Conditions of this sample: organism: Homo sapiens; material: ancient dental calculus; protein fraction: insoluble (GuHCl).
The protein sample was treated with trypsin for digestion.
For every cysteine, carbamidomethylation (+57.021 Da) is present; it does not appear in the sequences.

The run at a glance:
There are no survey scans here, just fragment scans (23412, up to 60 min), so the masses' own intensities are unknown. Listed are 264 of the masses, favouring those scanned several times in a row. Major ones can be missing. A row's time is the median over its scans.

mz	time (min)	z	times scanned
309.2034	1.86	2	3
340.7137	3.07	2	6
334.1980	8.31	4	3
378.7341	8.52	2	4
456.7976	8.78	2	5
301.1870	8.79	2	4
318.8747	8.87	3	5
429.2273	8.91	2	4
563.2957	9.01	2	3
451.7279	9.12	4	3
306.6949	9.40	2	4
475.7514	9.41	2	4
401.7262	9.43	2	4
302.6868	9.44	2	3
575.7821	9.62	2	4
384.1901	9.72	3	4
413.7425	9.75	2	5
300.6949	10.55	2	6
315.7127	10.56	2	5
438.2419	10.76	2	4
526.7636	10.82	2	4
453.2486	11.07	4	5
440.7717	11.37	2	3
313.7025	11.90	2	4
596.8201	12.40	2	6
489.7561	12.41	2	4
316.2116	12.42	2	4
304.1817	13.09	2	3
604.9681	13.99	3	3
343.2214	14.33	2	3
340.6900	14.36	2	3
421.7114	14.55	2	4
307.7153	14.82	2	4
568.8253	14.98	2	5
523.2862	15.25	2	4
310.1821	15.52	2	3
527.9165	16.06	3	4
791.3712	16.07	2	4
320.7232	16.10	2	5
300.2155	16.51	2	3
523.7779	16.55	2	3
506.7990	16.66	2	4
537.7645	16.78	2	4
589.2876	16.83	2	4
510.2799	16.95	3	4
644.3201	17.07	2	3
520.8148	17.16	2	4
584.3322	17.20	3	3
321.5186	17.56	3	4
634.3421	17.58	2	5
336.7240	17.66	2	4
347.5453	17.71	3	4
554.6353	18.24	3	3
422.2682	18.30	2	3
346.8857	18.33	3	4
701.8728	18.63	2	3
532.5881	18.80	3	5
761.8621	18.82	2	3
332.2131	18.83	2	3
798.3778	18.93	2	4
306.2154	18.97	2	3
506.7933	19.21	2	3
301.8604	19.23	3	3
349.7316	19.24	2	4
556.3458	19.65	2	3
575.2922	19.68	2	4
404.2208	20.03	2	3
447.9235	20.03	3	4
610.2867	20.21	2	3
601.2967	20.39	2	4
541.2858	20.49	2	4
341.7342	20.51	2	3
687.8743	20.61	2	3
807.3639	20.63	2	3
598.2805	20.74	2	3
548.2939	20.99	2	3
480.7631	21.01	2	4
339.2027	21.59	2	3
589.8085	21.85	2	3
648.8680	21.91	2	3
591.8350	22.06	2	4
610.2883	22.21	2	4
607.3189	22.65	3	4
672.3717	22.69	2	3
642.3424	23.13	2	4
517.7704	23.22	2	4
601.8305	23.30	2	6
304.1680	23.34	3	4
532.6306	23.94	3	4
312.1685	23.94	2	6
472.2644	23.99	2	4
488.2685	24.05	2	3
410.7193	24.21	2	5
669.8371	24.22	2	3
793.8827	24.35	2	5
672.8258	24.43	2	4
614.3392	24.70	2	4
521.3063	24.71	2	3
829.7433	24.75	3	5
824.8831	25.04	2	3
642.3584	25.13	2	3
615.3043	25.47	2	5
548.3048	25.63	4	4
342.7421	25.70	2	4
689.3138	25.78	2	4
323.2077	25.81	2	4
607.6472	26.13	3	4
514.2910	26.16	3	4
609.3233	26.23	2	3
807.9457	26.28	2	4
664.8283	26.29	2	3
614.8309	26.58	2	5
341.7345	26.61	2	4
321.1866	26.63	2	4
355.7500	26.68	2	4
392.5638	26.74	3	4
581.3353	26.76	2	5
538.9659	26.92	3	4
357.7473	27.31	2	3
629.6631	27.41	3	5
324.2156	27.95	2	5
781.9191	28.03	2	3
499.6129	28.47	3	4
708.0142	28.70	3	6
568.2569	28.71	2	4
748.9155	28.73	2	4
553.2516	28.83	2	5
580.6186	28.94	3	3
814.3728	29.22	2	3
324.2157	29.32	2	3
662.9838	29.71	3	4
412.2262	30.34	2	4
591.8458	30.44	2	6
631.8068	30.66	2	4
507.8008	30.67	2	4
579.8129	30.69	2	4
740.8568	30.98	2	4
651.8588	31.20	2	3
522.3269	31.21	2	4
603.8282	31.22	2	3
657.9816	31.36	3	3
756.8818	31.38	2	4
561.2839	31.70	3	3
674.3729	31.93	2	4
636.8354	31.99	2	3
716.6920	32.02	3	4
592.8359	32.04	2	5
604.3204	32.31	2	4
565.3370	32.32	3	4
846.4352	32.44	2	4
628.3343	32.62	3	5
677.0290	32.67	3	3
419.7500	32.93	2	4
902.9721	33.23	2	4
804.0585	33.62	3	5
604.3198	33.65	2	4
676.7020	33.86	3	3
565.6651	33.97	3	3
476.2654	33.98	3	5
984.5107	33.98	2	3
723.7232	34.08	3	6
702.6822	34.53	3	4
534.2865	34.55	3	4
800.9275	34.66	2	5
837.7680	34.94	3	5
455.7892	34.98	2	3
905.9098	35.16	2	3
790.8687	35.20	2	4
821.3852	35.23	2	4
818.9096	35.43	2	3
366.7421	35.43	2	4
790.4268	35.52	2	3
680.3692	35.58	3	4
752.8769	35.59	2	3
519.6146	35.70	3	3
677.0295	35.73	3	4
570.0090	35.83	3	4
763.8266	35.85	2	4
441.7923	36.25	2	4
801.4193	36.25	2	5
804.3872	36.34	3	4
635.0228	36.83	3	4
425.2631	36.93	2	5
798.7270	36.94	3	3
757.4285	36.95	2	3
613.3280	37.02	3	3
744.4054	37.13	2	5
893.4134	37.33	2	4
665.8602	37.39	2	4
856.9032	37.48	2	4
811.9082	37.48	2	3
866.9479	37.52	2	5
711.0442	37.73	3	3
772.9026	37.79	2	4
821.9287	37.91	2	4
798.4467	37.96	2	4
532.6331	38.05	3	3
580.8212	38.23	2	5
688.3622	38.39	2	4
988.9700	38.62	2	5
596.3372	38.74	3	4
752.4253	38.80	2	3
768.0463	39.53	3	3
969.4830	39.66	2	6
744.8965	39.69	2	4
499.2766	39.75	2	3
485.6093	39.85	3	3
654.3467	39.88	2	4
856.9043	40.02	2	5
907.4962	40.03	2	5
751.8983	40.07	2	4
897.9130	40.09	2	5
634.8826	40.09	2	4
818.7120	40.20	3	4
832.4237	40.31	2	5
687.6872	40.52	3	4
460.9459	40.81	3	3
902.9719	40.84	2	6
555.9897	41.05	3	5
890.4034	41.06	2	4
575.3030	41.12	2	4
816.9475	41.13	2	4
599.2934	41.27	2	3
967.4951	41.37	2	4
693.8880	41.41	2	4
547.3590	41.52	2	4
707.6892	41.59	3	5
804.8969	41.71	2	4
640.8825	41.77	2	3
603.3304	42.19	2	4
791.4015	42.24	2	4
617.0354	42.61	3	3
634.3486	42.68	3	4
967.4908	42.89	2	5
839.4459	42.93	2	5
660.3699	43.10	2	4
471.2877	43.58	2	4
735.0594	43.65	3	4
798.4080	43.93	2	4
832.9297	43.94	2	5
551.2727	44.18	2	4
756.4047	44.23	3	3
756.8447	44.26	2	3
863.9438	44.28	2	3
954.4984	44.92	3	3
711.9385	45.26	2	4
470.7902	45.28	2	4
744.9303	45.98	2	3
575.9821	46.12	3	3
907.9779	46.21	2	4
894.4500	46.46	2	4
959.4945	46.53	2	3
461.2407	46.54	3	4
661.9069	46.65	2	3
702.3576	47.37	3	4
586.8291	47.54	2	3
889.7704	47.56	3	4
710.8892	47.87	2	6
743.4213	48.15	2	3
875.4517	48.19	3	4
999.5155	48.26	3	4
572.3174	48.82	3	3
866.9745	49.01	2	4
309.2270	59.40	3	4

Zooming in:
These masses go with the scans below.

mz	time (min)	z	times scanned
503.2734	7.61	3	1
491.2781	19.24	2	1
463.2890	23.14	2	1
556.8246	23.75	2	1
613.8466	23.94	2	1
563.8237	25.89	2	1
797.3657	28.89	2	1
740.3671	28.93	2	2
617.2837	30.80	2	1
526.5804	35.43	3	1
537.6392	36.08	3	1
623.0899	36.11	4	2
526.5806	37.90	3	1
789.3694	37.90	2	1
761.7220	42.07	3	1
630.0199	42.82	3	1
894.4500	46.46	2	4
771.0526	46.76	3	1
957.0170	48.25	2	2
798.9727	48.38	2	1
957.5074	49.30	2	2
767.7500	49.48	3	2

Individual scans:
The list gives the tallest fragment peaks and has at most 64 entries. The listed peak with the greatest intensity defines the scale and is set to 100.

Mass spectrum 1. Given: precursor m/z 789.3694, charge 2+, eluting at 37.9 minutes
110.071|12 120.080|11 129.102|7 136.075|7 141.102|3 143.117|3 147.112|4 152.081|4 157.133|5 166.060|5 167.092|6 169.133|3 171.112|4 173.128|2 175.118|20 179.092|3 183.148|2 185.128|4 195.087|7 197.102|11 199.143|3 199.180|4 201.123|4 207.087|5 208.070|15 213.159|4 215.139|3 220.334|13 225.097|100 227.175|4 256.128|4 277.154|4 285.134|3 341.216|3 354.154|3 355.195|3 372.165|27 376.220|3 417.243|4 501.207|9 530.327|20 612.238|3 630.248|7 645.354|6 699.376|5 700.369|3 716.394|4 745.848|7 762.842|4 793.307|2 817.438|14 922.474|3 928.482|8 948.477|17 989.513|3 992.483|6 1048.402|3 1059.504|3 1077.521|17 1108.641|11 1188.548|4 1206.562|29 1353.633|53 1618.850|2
First choice: SHFEEMTADLLER [near certain]
Fragment matches: 110.071 (imm. H), 120.080 (imm. F), 175.118 (y1), 197.102 (a2), 199.180 (int. LL-CO), 207.087 (b2-H2O), 225.097 (b2), 227.175 (int. LL), 285.134 (int. HF), 354.154 (b3-H2O), 372.165 (b3), 417.243 (y3), 501.207 (b4), 530.327 (y4), 612.238 (b5-H2O), 630.248 (b5), 645.354 (y5), 716.394 (y6), 745.848 (y12++), 817.438 (y7), 948.477 (y8), 1048.402 (b9), 1059.504 (y9-H2O), 1077.521 (y9), 1188.548 (y10-H2O), 1206.562 (y10), 1353.633 (y11)

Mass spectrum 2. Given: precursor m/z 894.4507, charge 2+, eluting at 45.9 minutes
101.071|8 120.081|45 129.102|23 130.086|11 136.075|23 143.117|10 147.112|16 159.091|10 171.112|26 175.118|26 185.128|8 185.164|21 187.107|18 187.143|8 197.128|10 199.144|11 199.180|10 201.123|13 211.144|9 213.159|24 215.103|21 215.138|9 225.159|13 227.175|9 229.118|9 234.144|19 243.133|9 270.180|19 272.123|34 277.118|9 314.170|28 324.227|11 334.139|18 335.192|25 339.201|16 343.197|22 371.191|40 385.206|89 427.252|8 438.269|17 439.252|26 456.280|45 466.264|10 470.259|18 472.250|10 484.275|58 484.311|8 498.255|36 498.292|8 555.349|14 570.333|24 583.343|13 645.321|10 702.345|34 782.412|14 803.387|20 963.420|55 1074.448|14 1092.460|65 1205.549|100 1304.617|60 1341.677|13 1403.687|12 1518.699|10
First choice: LGVDVVLECTGFYTSK [near certain]
Fragment matches: 120.081 (imm. F), 129.102 (y1-H2O), 130.086 (y1-NH3), 136.075 (imm. Y), 143.117 (a2), 147.112 (y1), 171.112 (b2), 185.164 (int. VL-CO), 187.107 (int. VD-CO), 199.144 (int. VV), 213.159 (int. VL), 215.103 (int. VD), 215.138 (int. LE-CO), 234.144 (y2), 243.133 (int. LE), 270.180 (b3), 272.123 (int. GVD), 314.170 (int. VDV), 335.192 (y3), 371.191 (int. GVDV), 385.206 (b4), 427.252 (int. DVVL), 456.280 (a5), 466.264 (b5-H2O), 484.275 (b5), 498.255 (y4), 555.349 (a6), 583.343 (b6), 645.321 (y5), 702.345 (y6), 803.387 (y7), 963.420 (y8), 1074.448 (y9-H2O), 1092.460 (y9), 1205.549 (y10), 1304.617 (y11), 1403.687 (y12), 1518.699 (y13)

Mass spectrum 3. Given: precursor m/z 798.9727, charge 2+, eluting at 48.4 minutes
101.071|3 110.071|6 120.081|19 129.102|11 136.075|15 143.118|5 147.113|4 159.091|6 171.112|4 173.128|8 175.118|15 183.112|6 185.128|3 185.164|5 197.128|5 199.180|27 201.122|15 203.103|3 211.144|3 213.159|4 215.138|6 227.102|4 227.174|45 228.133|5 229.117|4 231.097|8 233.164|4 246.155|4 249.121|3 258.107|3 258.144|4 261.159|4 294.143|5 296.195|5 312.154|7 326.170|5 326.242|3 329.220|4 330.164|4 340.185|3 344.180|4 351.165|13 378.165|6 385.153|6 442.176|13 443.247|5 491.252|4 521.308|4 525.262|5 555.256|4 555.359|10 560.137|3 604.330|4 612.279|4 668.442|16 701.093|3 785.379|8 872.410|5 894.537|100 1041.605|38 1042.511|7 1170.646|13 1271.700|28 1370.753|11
First choice: ILVTEFPELPVLAR [near certain]
Fragment matches: 120.081 (imm. F), 173.128 (int. VT-CO), 175.118 (y1), 183.112 (int. VT-H2O), 185.128 (int. LA), 185.164 (int. LV-CO), 197.128 (int. PV), 199.180 (a2), 201.122 (int. VT), 203.103 (int. TE-CO), 211.144 (int. LP), 213.159 (int. LV), 227.102 (int. PE), 227.174 (b2), 231.097 (int. TE), 246.155 (y2), 312.154 (int. VTE-H2O), 326.242 (b3), 330.164 (int. VTE), 340.185 (int. PEL), 378.165 (int. TEF), 443.247 (int. LVTE), 521.308 (y9++), 555.359 (y5), 668.442 (y6), 894.537 (y8), 1041.605 (y9), 1170.646 (y10), 1271.700 (y11), 1370.753 (y12)

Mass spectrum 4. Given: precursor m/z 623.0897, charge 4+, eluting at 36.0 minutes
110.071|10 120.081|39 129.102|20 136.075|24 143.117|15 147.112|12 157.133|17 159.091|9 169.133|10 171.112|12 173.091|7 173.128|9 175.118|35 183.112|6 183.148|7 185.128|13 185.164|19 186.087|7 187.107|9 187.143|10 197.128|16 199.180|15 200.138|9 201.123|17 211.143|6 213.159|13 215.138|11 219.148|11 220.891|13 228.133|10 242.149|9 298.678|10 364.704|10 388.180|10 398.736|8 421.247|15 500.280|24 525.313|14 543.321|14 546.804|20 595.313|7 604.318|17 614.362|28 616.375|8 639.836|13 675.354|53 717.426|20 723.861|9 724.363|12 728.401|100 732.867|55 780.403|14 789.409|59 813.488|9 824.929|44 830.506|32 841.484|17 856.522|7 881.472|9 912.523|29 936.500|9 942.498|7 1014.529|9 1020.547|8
First choice: RAITTANLALDAADRHWIPVER [near certain]
Fragment matches: 110.071 (imm. H), 157.133 (int. AI-CO), 159.091 (imm. W), 169.133 (int. PV-CO), 173.091 (int. TA), 175.118 (y1), 183.148 (int. IP-CO), 185.128 (int. AI), 186.087 (int. AN), 187.143 (int. IT-CO), 197.128 (int. PV), 200.138 (int. NL-CO), 211.143 (int. IP), 215.138 (int. IT), 228.133 (int. NL), 298.678 (b6-H2O++), 364.704 (b7++), 388.180 (int. TTAN), 421.247 (b8++), 500.280 (y4), 525.313 (b5-H2O), 543.321 (b5), 546.804 (y8++), 595.313 (y9-H2O++), 604.318 (y9++), 614.362 (b6), 639.836 (y10++), 675.354 (y11++), 723.861 (y12-H2O++), 724.363 (y12-H2O++ M+1), 728.401 (b7), 732.867 (y12++), 780.403 (y13-H2O++), 789.409 (y13++), 813.488 (a8), 824.929 (y14++), 841.484 (b8), 881.472 (y15++), 912.523 (b9), 936.500 (y7)

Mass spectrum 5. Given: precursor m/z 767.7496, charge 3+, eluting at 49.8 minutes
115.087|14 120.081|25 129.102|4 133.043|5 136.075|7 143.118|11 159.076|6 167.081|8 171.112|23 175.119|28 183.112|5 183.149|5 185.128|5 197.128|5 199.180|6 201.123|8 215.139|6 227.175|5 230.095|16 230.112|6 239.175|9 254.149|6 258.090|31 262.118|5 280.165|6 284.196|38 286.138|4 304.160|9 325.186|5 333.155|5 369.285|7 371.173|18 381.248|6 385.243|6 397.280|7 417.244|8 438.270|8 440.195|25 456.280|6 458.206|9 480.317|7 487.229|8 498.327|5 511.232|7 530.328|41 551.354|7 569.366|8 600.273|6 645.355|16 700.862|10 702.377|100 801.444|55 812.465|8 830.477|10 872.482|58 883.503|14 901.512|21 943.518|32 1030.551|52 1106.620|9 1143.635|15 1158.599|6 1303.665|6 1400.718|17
First choice: VALLTAGGFAPCLSAAVGDLIER [near certain]
Fragment matches: 120.081 (imm. F), 133.043 (imm. C(cam)), 143.118 (a2), 159.076 (int. SA), 171.112 (b2), 175.119 (y1), 183.112 (int. LS-H2O), 185.128 (int. AL), 197.128 (int. LT-H2O), 199.180 (int. LL-CO), 201.123 (int. LS), 215.139 (int. LT), 227.175 (int. LL), 230.095 (int. PC-CO), 230.112 (int. TAG), 258.090 (int. PC), 262.118 (int. GGF), 284.196 (b3), 286.138 (int. GDL), 304.160 (y2), 333.155 (int. AGGF), 369.285 (a4), 371.173 (int. PCL), 397.280 (b4), 417.244 (y3), 458.206 (int. PCLS), 480.317 (b5-H2O), 498.327 (b5), 530.328 (y4), 551.354 (b6-H2O), 569.366 (b6), 645.355 (y5), 700.862 (y13++), 702.377 (y6), 801.444 (y7), 812.465 (b9-H2O), 830.477 (b9), 872.482 (y8), 883.503 (b10-H2O), 901.512 (b10), 943.518 (y9), 1030.551 (y10), 1143.635 (y11), 1158.599 (b12), 1303.665 (y12), 1400.718 (y13)

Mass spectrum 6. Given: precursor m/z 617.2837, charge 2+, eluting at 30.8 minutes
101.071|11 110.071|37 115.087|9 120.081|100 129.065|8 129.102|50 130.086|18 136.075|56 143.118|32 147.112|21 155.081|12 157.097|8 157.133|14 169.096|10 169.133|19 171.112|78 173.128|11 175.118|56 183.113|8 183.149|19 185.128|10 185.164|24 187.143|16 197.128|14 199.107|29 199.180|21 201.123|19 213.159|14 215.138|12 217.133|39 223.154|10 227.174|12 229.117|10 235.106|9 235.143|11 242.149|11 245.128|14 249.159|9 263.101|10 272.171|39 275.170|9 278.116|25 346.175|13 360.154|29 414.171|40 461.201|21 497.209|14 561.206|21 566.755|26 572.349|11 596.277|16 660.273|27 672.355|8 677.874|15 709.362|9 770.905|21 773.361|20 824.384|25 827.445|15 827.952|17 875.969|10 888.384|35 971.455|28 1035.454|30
First choice: TPFDLVM[+15.9949]HGGSG [near certain]
Fragment matches: 110.071 (imm. H), 120.081 (imm. F), 171.112 (a2), 199.107 (b2), 346.175 (b3), 360.154 (int. PFD), 414.171 (y5), 461.201 (b4), 497.209 (y6-CH4SO), 561.206 (y6), 566.755 (y11++), 596.277 (y7-CH4SO), 660.273 (y7), 709.362 (y8-CH4SO), 773.361 (y8), 824.384 (y9-CH4SO), 888.384 (y9), 971.455 (y10-CH4SO), 1035.454 (y10)

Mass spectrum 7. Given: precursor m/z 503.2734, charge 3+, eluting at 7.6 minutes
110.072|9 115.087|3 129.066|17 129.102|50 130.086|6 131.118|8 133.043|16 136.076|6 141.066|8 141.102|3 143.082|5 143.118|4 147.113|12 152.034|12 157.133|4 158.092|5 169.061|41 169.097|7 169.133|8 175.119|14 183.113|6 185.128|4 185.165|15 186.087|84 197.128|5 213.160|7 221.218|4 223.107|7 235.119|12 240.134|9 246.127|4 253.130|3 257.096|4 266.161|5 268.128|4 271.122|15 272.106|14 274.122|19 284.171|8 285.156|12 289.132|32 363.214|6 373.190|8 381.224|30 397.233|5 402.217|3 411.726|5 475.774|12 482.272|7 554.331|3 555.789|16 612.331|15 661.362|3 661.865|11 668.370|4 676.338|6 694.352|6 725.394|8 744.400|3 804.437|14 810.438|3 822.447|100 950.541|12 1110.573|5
First choice: GQVLCKPGSVTPHK [near certain]
Fragment matches: 110.072 (imm. H), 129.102 (y1-H2O), 130.086 (y1-NH3), 133.043 (imm. C(cam)), 147.113 (y1), 158.092 (a2), 169.061 (b2-NH3), 185.165 (int. VL-CO), 186.087 (b2), 213.160 (int. VL), 235.119 (int. PH), 246.127 (int. LC-CO), 266.161 (y2-H2O), 268.128 (b3-NH3), 274.122 (int. LC), 284.171 (y2), 285.156 (b3), 289.132 (int. CK), 363.214 (y3-H2O), 373.190 (int. VLC), 381.224 (y3), 402.217 (int. LCK), 411.726 (y8++), 475.774 (y9++), 482.272 (y4), 555.789 (y10++), 612.331 (y11++), 661.865 (y12++), 668.370 (y6), 725.394 (y7), 804.437 (y8-H2O), 822.447 (y8), 950.541 (y9), 1110.573 (y10)

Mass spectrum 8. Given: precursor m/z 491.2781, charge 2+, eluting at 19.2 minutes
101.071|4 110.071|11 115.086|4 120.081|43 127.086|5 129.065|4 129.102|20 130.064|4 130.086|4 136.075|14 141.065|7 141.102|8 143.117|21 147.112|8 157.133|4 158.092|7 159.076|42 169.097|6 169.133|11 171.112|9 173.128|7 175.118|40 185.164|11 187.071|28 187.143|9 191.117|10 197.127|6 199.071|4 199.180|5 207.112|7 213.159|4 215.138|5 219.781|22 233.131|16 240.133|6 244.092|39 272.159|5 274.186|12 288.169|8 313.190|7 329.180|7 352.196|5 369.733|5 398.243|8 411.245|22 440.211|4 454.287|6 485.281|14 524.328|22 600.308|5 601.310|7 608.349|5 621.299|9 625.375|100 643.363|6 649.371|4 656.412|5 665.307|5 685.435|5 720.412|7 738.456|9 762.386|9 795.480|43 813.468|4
First choice: DAGITLHVR [near certain]
Fragment matches: 101.071 (int. AG-CO), 110.071 (imm. H), 129.065 (int. AG), 143.117 (int. GI-CO), 158.092 (y1-NH3), 159.076 (a2), 171.112 (int. GI), 175.118 (y1), 187.071 (b2), 187.143 (int. IT-CO), 197.127 (int. IT-H2O), 215.138 (int. IT), 244.092 (b3), 272.159 (int. GIT), 274.186 (y2), 313.190 (y5++), 352.196 (int. TLH), 369.733 (y6++), 398.243 (y7++), 411.245 (y3), 440.211 (b5-H2O), 524.328 (y4), 608.349 (y5-NH3), 625.375 (y5), 738.456 (y6), 795.480 (y7)

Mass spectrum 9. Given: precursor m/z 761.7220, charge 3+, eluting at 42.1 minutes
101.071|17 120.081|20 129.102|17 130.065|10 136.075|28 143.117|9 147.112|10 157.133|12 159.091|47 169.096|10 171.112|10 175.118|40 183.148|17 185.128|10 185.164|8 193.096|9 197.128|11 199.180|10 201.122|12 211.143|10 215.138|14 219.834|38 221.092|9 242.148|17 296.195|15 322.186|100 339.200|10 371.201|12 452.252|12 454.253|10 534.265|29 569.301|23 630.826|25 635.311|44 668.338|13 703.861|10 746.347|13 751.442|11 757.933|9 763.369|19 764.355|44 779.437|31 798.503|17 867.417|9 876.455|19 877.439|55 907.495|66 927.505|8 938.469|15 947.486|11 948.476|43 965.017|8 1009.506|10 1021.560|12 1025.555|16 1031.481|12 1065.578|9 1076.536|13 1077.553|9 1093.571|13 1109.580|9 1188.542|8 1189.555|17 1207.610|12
First choice: VDRPTPLQWNQAIQ[+0.9840]TPDFR [near certain]
Fragment matches: 101.071 (imm. Q), 120.081 (imm. F), 157.133 (int. AI-CO), 159.091 (imm. W), 175.118 (y1), 183.148 (int. PL-CO), 185.128 (int. AI), 211.143 (int. PL), 242.148 (int. LQ), 322.186 (y2), 339.200 (int. PLQ), 371.201 (b3), 454.253 (b8++), 534.265 (y4), 569.301 (b5), 635.311 (y5), 668.338 (b11++), 703.861 (b12++), 746.347 (y6-H2O), 751.442 (a7), 764.355 (y6), 779.437 (b7), 877.439 (y7), 907.495 (b8), 948.476 (y8), 1065.578 (a9), 1076.536 (y9), 1093.571 (b9), 1207.610 (b10)

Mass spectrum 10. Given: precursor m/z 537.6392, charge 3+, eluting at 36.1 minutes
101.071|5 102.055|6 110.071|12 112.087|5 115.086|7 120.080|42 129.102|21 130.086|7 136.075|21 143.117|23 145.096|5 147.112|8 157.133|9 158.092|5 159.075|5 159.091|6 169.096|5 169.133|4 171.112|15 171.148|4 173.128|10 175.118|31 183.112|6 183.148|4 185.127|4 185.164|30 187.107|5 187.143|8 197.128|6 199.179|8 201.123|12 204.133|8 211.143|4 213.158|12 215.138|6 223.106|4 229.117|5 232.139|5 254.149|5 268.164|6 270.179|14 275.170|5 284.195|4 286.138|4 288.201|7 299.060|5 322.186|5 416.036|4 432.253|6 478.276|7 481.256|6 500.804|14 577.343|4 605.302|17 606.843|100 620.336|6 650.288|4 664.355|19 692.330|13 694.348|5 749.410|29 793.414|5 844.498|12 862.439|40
First choice: LGIDPDRPAVVFVGR [near certain]
Fragment matches: 112.087 (imm. R-NH3), 120.080 (imm. F), 143.117 (a2), 158.092 (y1-NH3), 169.096 (int. PA), 171.112 (b2), 175.118 (y1), 201.123 (int. ID-CO), 229.117 (int. ID), 232.139 (y2), 268.164 (int. PAV), 270.179 (int. AVV), 284.195 (b3), 286.138 (int. GID), 478.276 (y4), 500.804 (y9++), 577.343 (y5), 606.843 (y11++), 664.355 (y12++), 749.410 (y14++), 844.498 (y8)

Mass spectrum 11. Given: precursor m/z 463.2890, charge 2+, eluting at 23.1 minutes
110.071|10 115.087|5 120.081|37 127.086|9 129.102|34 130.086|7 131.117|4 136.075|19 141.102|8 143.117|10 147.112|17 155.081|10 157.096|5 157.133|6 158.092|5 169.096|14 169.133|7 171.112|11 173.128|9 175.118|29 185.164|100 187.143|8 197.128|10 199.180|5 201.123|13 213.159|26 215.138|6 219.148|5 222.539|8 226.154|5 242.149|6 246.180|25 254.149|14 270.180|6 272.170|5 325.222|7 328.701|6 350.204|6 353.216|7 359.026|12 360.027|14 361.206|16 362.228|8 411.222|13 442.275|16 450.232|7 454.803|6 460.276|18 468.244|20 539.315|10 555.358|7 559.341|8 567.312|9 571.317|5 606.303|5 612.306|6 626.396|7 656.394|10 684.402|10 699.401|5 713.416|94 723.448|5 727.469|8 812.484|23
First choice: IVGPVVDVK [near certain]
Fragment matches: 127.086 (int. GP-CO), 129.102 (y1-H2O), 130.086 (y1-NH3), 147.112 (y1), 155.081 (int. GP), 157.096 (int. VG), 169.133 (int. PV-CO), 185.164 (a2), 197.128 (int. PV), 213.159 (b2), 246.180 (y2), 254.149 (int. VGP), 270.180 (b3), 328.701 (y6++), 353.216 (int. VGPV), 361.206 (y3), 411.222 (int. PVVD), 460.276 (y4), 559.341 (y5), 656.394 (y6), 713.416 (y7), 812.484 (y8)

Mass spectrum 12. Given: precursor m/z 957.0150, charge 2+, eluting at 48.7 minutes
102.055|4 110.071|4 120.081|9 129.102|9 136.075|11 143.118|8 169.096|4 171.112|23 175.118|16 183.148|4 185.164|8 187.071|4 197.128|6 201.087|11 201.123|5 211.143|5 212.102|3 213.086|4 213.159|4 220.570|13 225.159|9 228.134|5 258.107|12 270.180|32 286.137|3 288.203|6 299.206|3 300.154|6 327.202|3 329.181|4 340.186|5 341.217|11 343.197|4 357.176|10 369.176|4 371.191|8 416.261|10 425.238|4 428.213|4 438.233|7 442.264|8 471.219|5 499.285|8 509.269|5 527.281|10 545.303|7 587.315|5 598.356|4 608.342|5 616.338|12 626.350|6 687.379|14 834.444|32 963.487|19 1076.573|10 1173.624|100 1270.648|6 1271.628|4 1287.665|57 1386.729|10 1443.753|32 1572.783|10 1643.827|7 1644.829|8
First choice: GLVAEGVNPLEFAAEQLR [near certain]
Fragment matches: 102.055 (imm. E), 120.081 (imm. F), 143.118 (a2), 171.112 (b2), 175.118 (y1), 183.148 (int. PL-CO), 185.164 (int. LV-CO), 187.071 (int. EG), 201.087 (int. AE), 211.143 (int. PL), 212.102 (int. NP), 213.159 (int. LV), 258.107 (int. EQ), 270.180 (b3), 286.137 (int. EGV), 288.203 (y2), 300.154 (int. VAE), 340.186 (int. PLE), 341.217 (b4), 357.176 (int. VAEG), 371.191 (int. EQL), 416.261 (y3), 499.285 (a6), 509.269 (b6-H2O), 527.281 (b6), 545.303 (y4), 587.315 (y10++), 598.356 (a7), 608.342 (b7-H2O), 616.338 (y5), 626.350 (b7), 687.379 (y6), 834.444 (y7), 963.487 (y8), 1076.573 (y9), 1173.624 (y10), 1270.648 (y11-NH3), 1287.665 (y11), 1386.729 (y12), 1443.753 (y13), 1643.827 (y15), 1644.829 (y15 M+1)

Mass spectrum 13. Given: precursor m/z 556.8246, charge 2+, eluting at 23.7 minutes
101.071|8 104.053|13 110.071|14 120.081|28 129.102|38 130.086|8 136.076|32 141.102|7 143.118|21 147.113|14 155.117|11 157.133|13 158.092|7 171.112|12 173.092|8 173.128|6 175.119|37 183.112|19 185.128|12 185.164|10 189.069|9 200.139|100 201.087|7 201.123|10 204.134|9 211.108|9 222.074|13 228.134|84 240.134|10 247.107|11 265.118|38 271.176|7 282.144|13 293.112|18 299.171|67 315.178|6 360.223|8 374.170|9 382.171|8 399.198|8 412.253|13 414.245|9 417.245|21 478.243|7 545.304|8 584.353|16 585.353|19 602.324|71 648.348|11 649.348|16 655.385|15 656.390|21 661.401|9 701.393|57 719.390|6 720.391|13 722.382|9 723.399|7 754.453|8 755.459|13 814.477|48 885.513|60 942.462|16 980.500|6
First choice: NLALVGQGGVGK [near certain]
Fragment matches: 101.071 (imm. Q), 129.102 (y1-H2O), 130.086 (y1-NH3), 147.113 (y1), 157.133 (int. LA-CO), 185.128 (int. LA), 200.139 (a2), 204.134 (y2), 211.108 (b2-NH3), 228.134 (b2), 271.176 (a3), 282.144 (b3-NH3), 299.171 (b3), 360.223 (y4), 412.253 (b4), 417.245 (y5), 545.304 (y6), 602.324 (y7), 701.393 (y8), 814.477 (y9), 885.513 (y10)

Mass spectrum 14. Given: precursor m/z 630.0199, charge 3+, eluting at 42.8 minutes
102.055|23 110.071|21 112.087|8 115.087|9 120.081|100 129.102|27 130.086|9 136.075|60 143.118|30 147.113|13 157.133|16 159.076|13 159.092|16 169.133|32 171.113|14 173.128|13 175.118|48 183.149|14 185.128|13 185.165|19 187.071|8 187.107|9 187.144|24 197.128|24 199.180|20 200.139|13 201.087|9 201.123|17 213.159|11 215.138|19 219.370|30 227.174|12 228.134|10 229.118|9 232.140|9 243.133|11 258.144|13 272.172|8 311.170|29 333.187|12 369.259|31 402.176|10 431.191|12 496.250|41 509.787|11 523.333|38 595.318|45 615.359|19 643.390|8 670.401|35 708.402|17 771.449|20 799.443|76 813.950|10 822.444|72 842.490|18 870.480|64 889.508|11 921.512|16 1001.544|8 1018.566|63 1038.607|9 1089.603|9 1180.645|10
First choice: RLVPGFEAPVNLVYSAR [near certain]
Fragment matches: 102.055 (imm. E), 112.087 (imm. R-NH3), 120.081 (imm. F), 136.075 (imm. Y), 159.076 (int. SA), 169.133 (int. VP-CO), 175.118 (y1), 185.165 (int. LV-CO), 197.128 (int. VP), 200.139 (int. NL-CO), 201.087 (int. EA), 213.159 (int. LV), 228.134 (int. NL), 311.170 (int. PVN), 333.187 (y3), 369.259 (b3), 431.191 (int. PGFE), 496.250 (y4), 509.787 (y9++), 523.333 (b5), 595.318 (y5), 670.401 (b6), 708.402 (y6), 771.449 (a7), 799.443 (b7), 822.444 (y7), 842.490 (a8), 870.480 (b8), 921.512 (y8), 1001.544 (y9-NH3), 1018.566 (y9), 1089.603 (y10), 1180.645 (b11)

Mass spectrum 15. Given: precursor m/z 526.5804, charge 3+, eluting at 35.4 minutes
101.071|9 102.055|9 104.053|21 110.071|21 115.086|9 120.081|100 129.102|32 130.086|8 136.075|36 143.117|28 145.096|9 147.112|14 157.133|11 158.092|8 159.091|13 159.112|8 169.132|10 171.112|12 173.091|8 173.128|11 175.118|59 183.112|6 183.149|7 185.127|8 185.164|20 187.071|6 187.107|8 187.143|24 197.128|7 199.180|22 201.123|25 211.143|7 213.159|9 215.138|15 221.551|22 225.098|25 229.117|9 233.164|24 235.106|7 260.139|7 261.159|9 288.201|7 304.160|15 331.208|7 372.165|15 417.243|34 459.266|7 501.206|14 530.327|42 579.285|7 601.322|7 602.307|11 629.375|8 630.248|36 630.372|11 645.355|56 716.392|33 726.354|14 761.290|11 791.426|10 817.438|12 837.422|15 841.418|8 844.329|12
Same neutral mass as scan 1, at another charge, but 2 min earlier. Recurring here: that scan's b4, b5, y1, y3, y4, y5, y6 and y7.
First choice: SHFEEMTADLLER [near certain]
Fragment matches: 102.055 (imm. E), 104.053 (imm. M), 110.071 (imm. H), 120.081 (imm. F), 145.096 (int. TA-CO), 158.092 (y1-NH3), 173.091 (int. TA), 175.118 (y1), 187.071 (int. AD), 201.123 (int. DL-CO), 225.098 (b2), 229.117 (int. DL), 304.160 (y2), 372.165 (b3), 417.243 (y3), 501.206 (b4), 530.327 (y4), 630.248 (b5), 645.355 (y5), 716.392 (y6), 761.290 (b6), 817.438 (y7), 844.329 (b7-H2O)

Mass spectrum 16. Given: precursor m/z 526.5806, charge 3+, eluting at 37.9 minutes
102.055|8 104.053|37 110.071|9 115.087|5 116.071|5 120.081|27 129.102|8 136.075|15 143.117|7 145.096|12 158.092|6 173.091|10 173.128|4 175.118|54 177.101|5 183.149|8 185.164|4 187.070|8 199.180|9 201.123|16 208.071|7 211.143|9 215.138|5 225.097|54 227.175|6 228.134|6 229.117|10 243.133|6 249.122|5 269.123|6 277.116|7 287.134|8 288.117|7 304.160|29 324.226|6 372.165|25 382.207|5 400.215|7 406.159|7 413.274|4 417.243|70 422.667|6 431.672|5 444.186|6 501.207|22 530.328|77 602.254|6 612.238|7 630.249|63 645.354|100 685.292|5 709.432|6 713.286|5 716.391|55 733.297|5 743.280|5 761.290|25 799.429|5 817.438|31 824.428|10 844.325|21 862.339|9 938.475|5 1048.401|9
The same precursor as scan 15, but 2 min later. The peaks in common include scan 15's b6, y1, y2, y3, y4, y5, y6 and y7.
First choice: SHFEEMTADLLER [near certain]
Fragment matches: 102.055 (imm. E), 104.053 (imm. M), 110.071 (imm. H), 120.081 (imm. F), 145.096 (int. TA-CO), 158.092 (y1-NH3), 173.091 (int. TA), 175.118 (y1), 187.070 (int. AD), 199.180 (int. LL-CO), 201.123 (int. DL-CO), 215.138 (int. LE-CO), 225.097 (b2), 227.175 (int. LL), 229.117 (int. DL), 243.133 (int. LE), 249.122 (int. FE-CO), 277.116 (int. FE), 287.134 (y2-NH3), 288.117 (int. TAD), 304.160 (y2), 372.165 (b3), 400.215 (y3-NH3), 406.159 (int. FEE), 417.243 (y3), 422.667 (b7-H2O++), 431.672 (b7++), 501.207 (b4), 530.328 (y4), 602.254 (a5), 612.238 (b5-H2O), 630.249 (b5), 645.354 (y5), 716.391 (y6), 733.297 (a6), 743.280 (b6-H2O), 761.290 (b6), 799.429 (y7-H2O), 817.438 (y7), 844.325 (b7-H2O), 862.339 (b7), 1048.401 (b9)

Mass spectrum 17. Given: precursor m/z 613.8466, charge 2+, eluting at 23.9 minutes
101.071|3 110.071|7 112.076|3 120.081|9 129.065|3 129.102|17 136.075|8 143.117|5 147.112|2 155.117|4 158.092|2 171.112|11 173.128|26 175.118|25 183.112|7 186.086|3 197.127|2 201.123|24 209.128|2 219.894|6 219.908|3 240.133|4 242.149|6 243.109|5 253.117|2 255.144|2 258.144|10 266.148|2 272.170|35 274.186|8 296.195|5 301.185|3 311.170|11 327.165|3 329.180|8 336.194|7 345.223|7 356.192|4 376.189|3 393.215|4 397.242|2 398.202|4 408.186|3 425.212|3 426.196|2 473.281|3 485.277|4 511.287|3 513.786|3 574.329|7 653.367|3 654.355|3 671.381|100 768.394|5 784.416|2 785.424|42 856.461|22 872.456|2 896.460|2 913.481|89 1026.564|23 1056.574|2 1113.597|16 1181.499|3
First choice: ISIGANPTQAVR [near certain]
Fragment matches: 101.071 (imm. Q), 129.065 (int. GA), 143.117 (int. IG-CO), 158.092 (y1-NH3), 171.112 (int. IG), 173.128 (a2), 175.118 (y1), 183.112 (b2-H2O), 186.086 (int. AN), 201.123 (b2), 240.133 (int. SIG-H2O), 242.149 (int. IGA), 243.109 (int. GAN), 258.144 (int. SIG), 274.186 (y2), 296.195 (b3-H2O), 327.165 (int. PTQ), 329.180 (int. SIGA), 336.194 (y6++), 345.223 (y3), 356.192 (int. IGAN), 393.215 (y7++), 398.202 (int. PTQA), 473.281 (y4), 513.786 (y10++), 574.329 (y5), 654.355 (y6-NH3), 671.381 (y6), 768.394 (y7-NH3), 785.424 (y7), 856.461 (y8), 896.460 (y9-NH3), 913.481 (y9), 1026.564 (y10), 1113.597 (y11)

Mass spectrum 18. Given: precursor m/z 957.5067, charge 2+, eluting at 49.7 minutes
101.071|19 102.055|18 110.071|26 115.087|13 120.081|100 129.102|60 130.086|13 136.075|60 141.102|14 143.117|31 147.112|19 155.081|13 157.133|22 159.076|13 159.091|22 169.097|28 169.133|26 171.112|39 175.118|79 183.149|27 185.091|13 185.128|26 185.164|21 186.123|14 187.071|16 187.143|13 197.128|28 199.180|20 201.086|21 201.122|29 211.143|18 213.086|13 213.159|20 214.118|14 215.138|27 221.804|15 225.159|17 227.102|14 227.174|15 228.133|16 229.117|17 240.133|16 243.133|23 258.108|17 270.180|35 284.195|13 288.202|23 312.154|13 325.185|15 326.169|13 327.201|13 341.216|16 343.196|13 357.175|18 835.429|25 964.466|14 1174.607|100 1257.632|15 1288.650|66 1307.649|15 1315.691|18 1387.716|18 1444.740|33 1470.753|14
Relative to scan 12, the neutral mass is about 0.98 Da heavier. The peaks in common include scan 12's b2, b3, b4, y1 and y2. Shifted by that mass: that scan's y7 to 835.429, y8 to 964.466, y10 to 1174.607, y11 to 1288.650, y12 to 1387.716.
First choice: GLVAEGVNPLEFAAEQ[+0.9840]LR [very likely]
Fragment matches: 102.055 (imm. E), 120.081 (imm. F), 143.117 (a2), 171.112 (b2), 175.118 (y1), 258.108 (int. AEG), 270.180 (b3), 284.195 (int. LVA), 288.202 (y2), 325.185 (int. NPL), 341.216 (b4), 357.175 (int. VAEG), 835.429 (y7), 964.466 (y8), 1174.607 (y10), 1288.650 (y11), 1387.716 (y12), 1444.740 (y13)

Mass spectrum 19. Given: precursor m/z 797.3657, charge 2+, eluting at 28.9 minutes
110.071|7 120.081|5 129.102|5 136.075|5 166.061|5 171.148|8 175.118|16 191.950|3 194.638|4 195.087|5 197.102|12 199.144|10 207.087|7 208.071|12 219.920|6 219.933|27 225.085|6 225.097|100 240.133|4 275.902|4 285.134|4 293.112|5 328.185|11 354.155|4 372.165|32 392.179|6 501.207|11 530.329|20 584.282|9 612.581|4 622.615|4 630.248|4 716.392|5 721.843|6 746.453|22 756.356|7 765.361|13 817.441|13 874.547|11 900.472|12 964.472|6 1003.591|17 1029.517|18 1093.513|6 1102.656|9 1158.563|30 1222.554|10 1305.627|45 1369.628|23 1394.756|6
Against scan 1, the neutral mass is about 15.99 Da heavier. The peaks in common include that scan's b2, b3, b4, b5, y1, y4, y6 and y7. Shifted by that mass: that scan's y8 to 964.472, y9 to 1093.513, y10 to 1222.554, y11 to 1369.628.
First choice: SHFEEM[+15.9949]TADLLER [near certain]
Fragment matches: 110.071 (imm. H), 120.081 (imm. F), 175.118 (y1), 197.102 (a2), 207.087 (b2-H2O), 225.097 (b2), 285.134 (int. HF), 354.155 (b3-H2O), 372.165 (b3), 501.207 (b4), 530.329 (y4), 630.248 (b5), 716.392 (y6), 765.361 (p-CH4SO++), 817.441 (y7), 900.472 (y8-CH4SO), 964.472 (y8), 1029.517 (y9-CH4SO), 1093.513 (y9), 1158.563 (y10-CH4SO), 1222.554 (y10), 1305.627 (y11-CH4SO), 1369.628 (y11)

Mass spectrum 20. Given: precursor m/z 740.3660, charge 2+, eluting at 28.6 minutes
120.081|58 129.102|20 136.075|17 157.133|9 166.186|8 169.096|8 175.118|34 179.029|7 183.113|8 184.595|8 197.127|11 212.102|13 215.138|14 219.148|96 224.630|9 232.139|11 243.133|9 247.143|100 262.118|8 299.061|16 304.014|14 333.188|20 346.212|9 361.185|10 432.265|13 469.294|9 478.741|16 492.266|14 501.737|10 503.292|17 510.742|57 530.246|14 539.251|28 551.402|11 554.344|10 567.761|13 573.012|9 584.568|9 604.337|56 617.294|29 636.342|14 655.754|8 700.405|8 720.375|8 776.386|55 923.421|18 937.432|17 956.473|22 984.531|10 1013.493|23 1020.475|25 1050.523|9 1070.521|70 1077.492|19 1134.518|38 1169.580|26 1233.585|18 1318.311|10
First choice: FVVGGPM[+15.9949]GDTGLTGR [near certain]
Fragment matches: 120.081 (imm. F), 175.118 (y1), 197.127 (int. LT-H2O), 212.102 (int. GGP), 215.138 (int. LT), 219.148 (a2), 232.139 (y2), 247.143 (b2), 333.188 (y3), 346.212 (b3), 478.741 (y10-CH4SO++), 501.737 (y10-H2O++), 503.292 (y5), 510.742 (y10++), 530.246 (y11-H2O++), 539.251 (y11++), 567.761 (y12++), 604.337 (y6), 617.294 (y13++), 776.386 (y8), 923.421 (y9), 956.473 (y10-CH4SO), 1013.493 (y11-CH4SO), 1020.475 (y10), 1070.521 (y12-CH4SO), 1077.492 (y11), 1134.518 (y12), 1169.580 (y13-CH4SO), 1233.585 (y13)

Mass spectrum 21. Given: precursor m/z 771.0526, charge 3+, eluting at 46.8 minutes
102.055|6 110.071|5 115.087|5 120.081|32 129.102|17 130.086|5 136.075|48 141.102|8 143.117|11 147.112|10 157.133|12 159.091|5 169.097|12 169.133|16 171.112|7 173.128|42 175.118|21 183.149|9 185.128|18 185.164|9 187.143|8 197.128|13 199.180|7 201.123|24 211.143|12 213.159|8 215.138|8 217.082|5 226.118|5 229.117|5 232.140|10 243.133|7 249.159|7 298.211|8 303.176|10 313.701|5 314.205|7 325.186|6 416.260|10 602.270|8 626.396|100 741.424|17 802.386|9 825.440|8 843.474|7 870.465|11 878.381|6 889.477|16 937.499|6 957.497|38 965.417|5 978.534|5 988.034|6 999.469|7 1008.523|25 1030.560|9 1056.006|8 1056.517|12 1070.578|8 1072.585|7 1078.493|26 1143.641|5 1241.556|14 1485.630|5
First choice: SILCGRN[+0.9840]FEYLSEDPLLAGR [near certain]
Fragment matches: 102.055 (imm. E), 120.081 (imm. F), 136.075 (imm. Y), 157.133 (int. LA-CO), 173.128 (a2), 175.118 (y1), 183.149 (int. PL-CO), 185.128 (int. LA), 201.123 (b2), 211.143 (int. PL), 217.082 (int. SE), 232.140 (y2), 298.211 (int. LLA), 303.176 (y3), 313.701 (y6++), 314.205 (b3), 416.260 (y4), 626.396 (y6), 741.424 (y7), 802.386 (b7), 870.465 (y8), 957.497 (y9), 999.469 (y17++), 1056.006 (y18++), 1056.517 (y18++ M+1), 1070.578 (y10), 1078.493 (b9), 1241.556 (b10)

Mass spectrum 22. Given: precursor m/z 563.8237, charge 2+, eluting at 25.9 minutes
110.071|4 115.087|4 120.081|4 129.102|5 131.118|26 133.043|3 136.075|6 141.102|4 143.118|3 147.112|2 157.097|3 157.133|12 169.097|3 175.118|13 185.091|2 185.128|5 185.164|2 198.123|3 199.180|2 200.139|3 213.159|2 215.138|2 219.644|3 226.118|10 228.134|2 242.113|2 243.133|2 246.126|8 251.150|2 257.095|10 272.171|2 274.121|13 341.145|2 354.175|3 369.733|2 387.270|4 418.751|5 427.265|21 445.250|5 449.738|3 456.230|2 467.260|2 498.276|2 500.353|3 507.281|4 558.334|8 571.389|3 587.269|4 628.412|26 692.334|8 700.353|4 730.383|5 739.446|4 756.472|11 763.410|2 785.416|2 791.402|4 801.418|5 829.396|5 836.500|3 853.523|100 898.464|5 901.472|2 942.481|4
First choice: ICPQGAILVR [near certain]
Fragment matches: 133.043 (imm. C(cam)), 157.133 (int. AI-CO), 175.118 (y1), 185.128 (int. AI), 185.164 (int. LV-CO), 198.123 (int. PQ-CO), 213.159 (int. LV), 226.118 (int. PQ), 246.126 (a2), 274.121 (b2), 354.175 (int. PQGA), 387.270 (y3), 418.751 (y8-NH3++), 427.265 (y8++), 467.260 (int. PQGAI), 500.353 (y4), 507.281 (y9++), 571.389 (y5), 628.412 (y6), 739.446 (y7-NH3), 756.472 (y7), 836.500 (y8-NH3), 853.523 (y8)

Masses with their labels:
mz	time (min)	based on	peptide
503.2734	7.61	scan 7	GQVLCKPGSVTPHK
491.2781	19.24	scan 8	DAGITLHVR
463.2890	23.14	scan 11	IVGPVVDVK
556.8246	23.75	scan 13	NLALVGQGGVGK
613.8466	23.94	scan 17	ISIGANPTQAVR
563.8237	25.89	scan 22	ICPQGAILVR
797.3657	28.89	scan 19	SHFEEM[+15.9949]TADLLER
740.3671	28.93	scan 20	FVVGGPM[+15.9949]GDTGLTGR
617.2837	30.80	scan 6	TPFDLVM[+15.9949]HGGSG
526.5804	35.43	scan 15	SHFEEMTADLLER
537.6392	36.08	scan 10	LGIDPDRPAVVFVGR
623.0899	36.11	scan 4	RAITTANLALDAADRHWIPVER
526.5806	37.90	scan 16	SHFEEMTADLLER
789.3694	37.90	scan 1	SHFEEMTADLLER
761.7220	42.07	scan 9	VDRPTPLQWNQAIQ[+0.9840]TPDFR
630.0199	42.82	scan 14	RLVPGFEAPVNLVYSAR
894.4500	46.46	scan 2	LGVDVVLECTGFYTSK
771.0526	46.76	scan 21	SILCGRN[+0.9840]FEYLSEDPLLAGR
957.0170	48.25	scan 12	GLVAEGVNPLEFAAEQLR
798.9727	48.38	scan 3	ILVTEFPELPVLAR
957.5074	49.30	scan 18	GLVAEGVNPLEFAAEQ[+0.9840]LR
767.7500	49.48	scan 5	VALLTAGGFAPCLSAAVGDLIER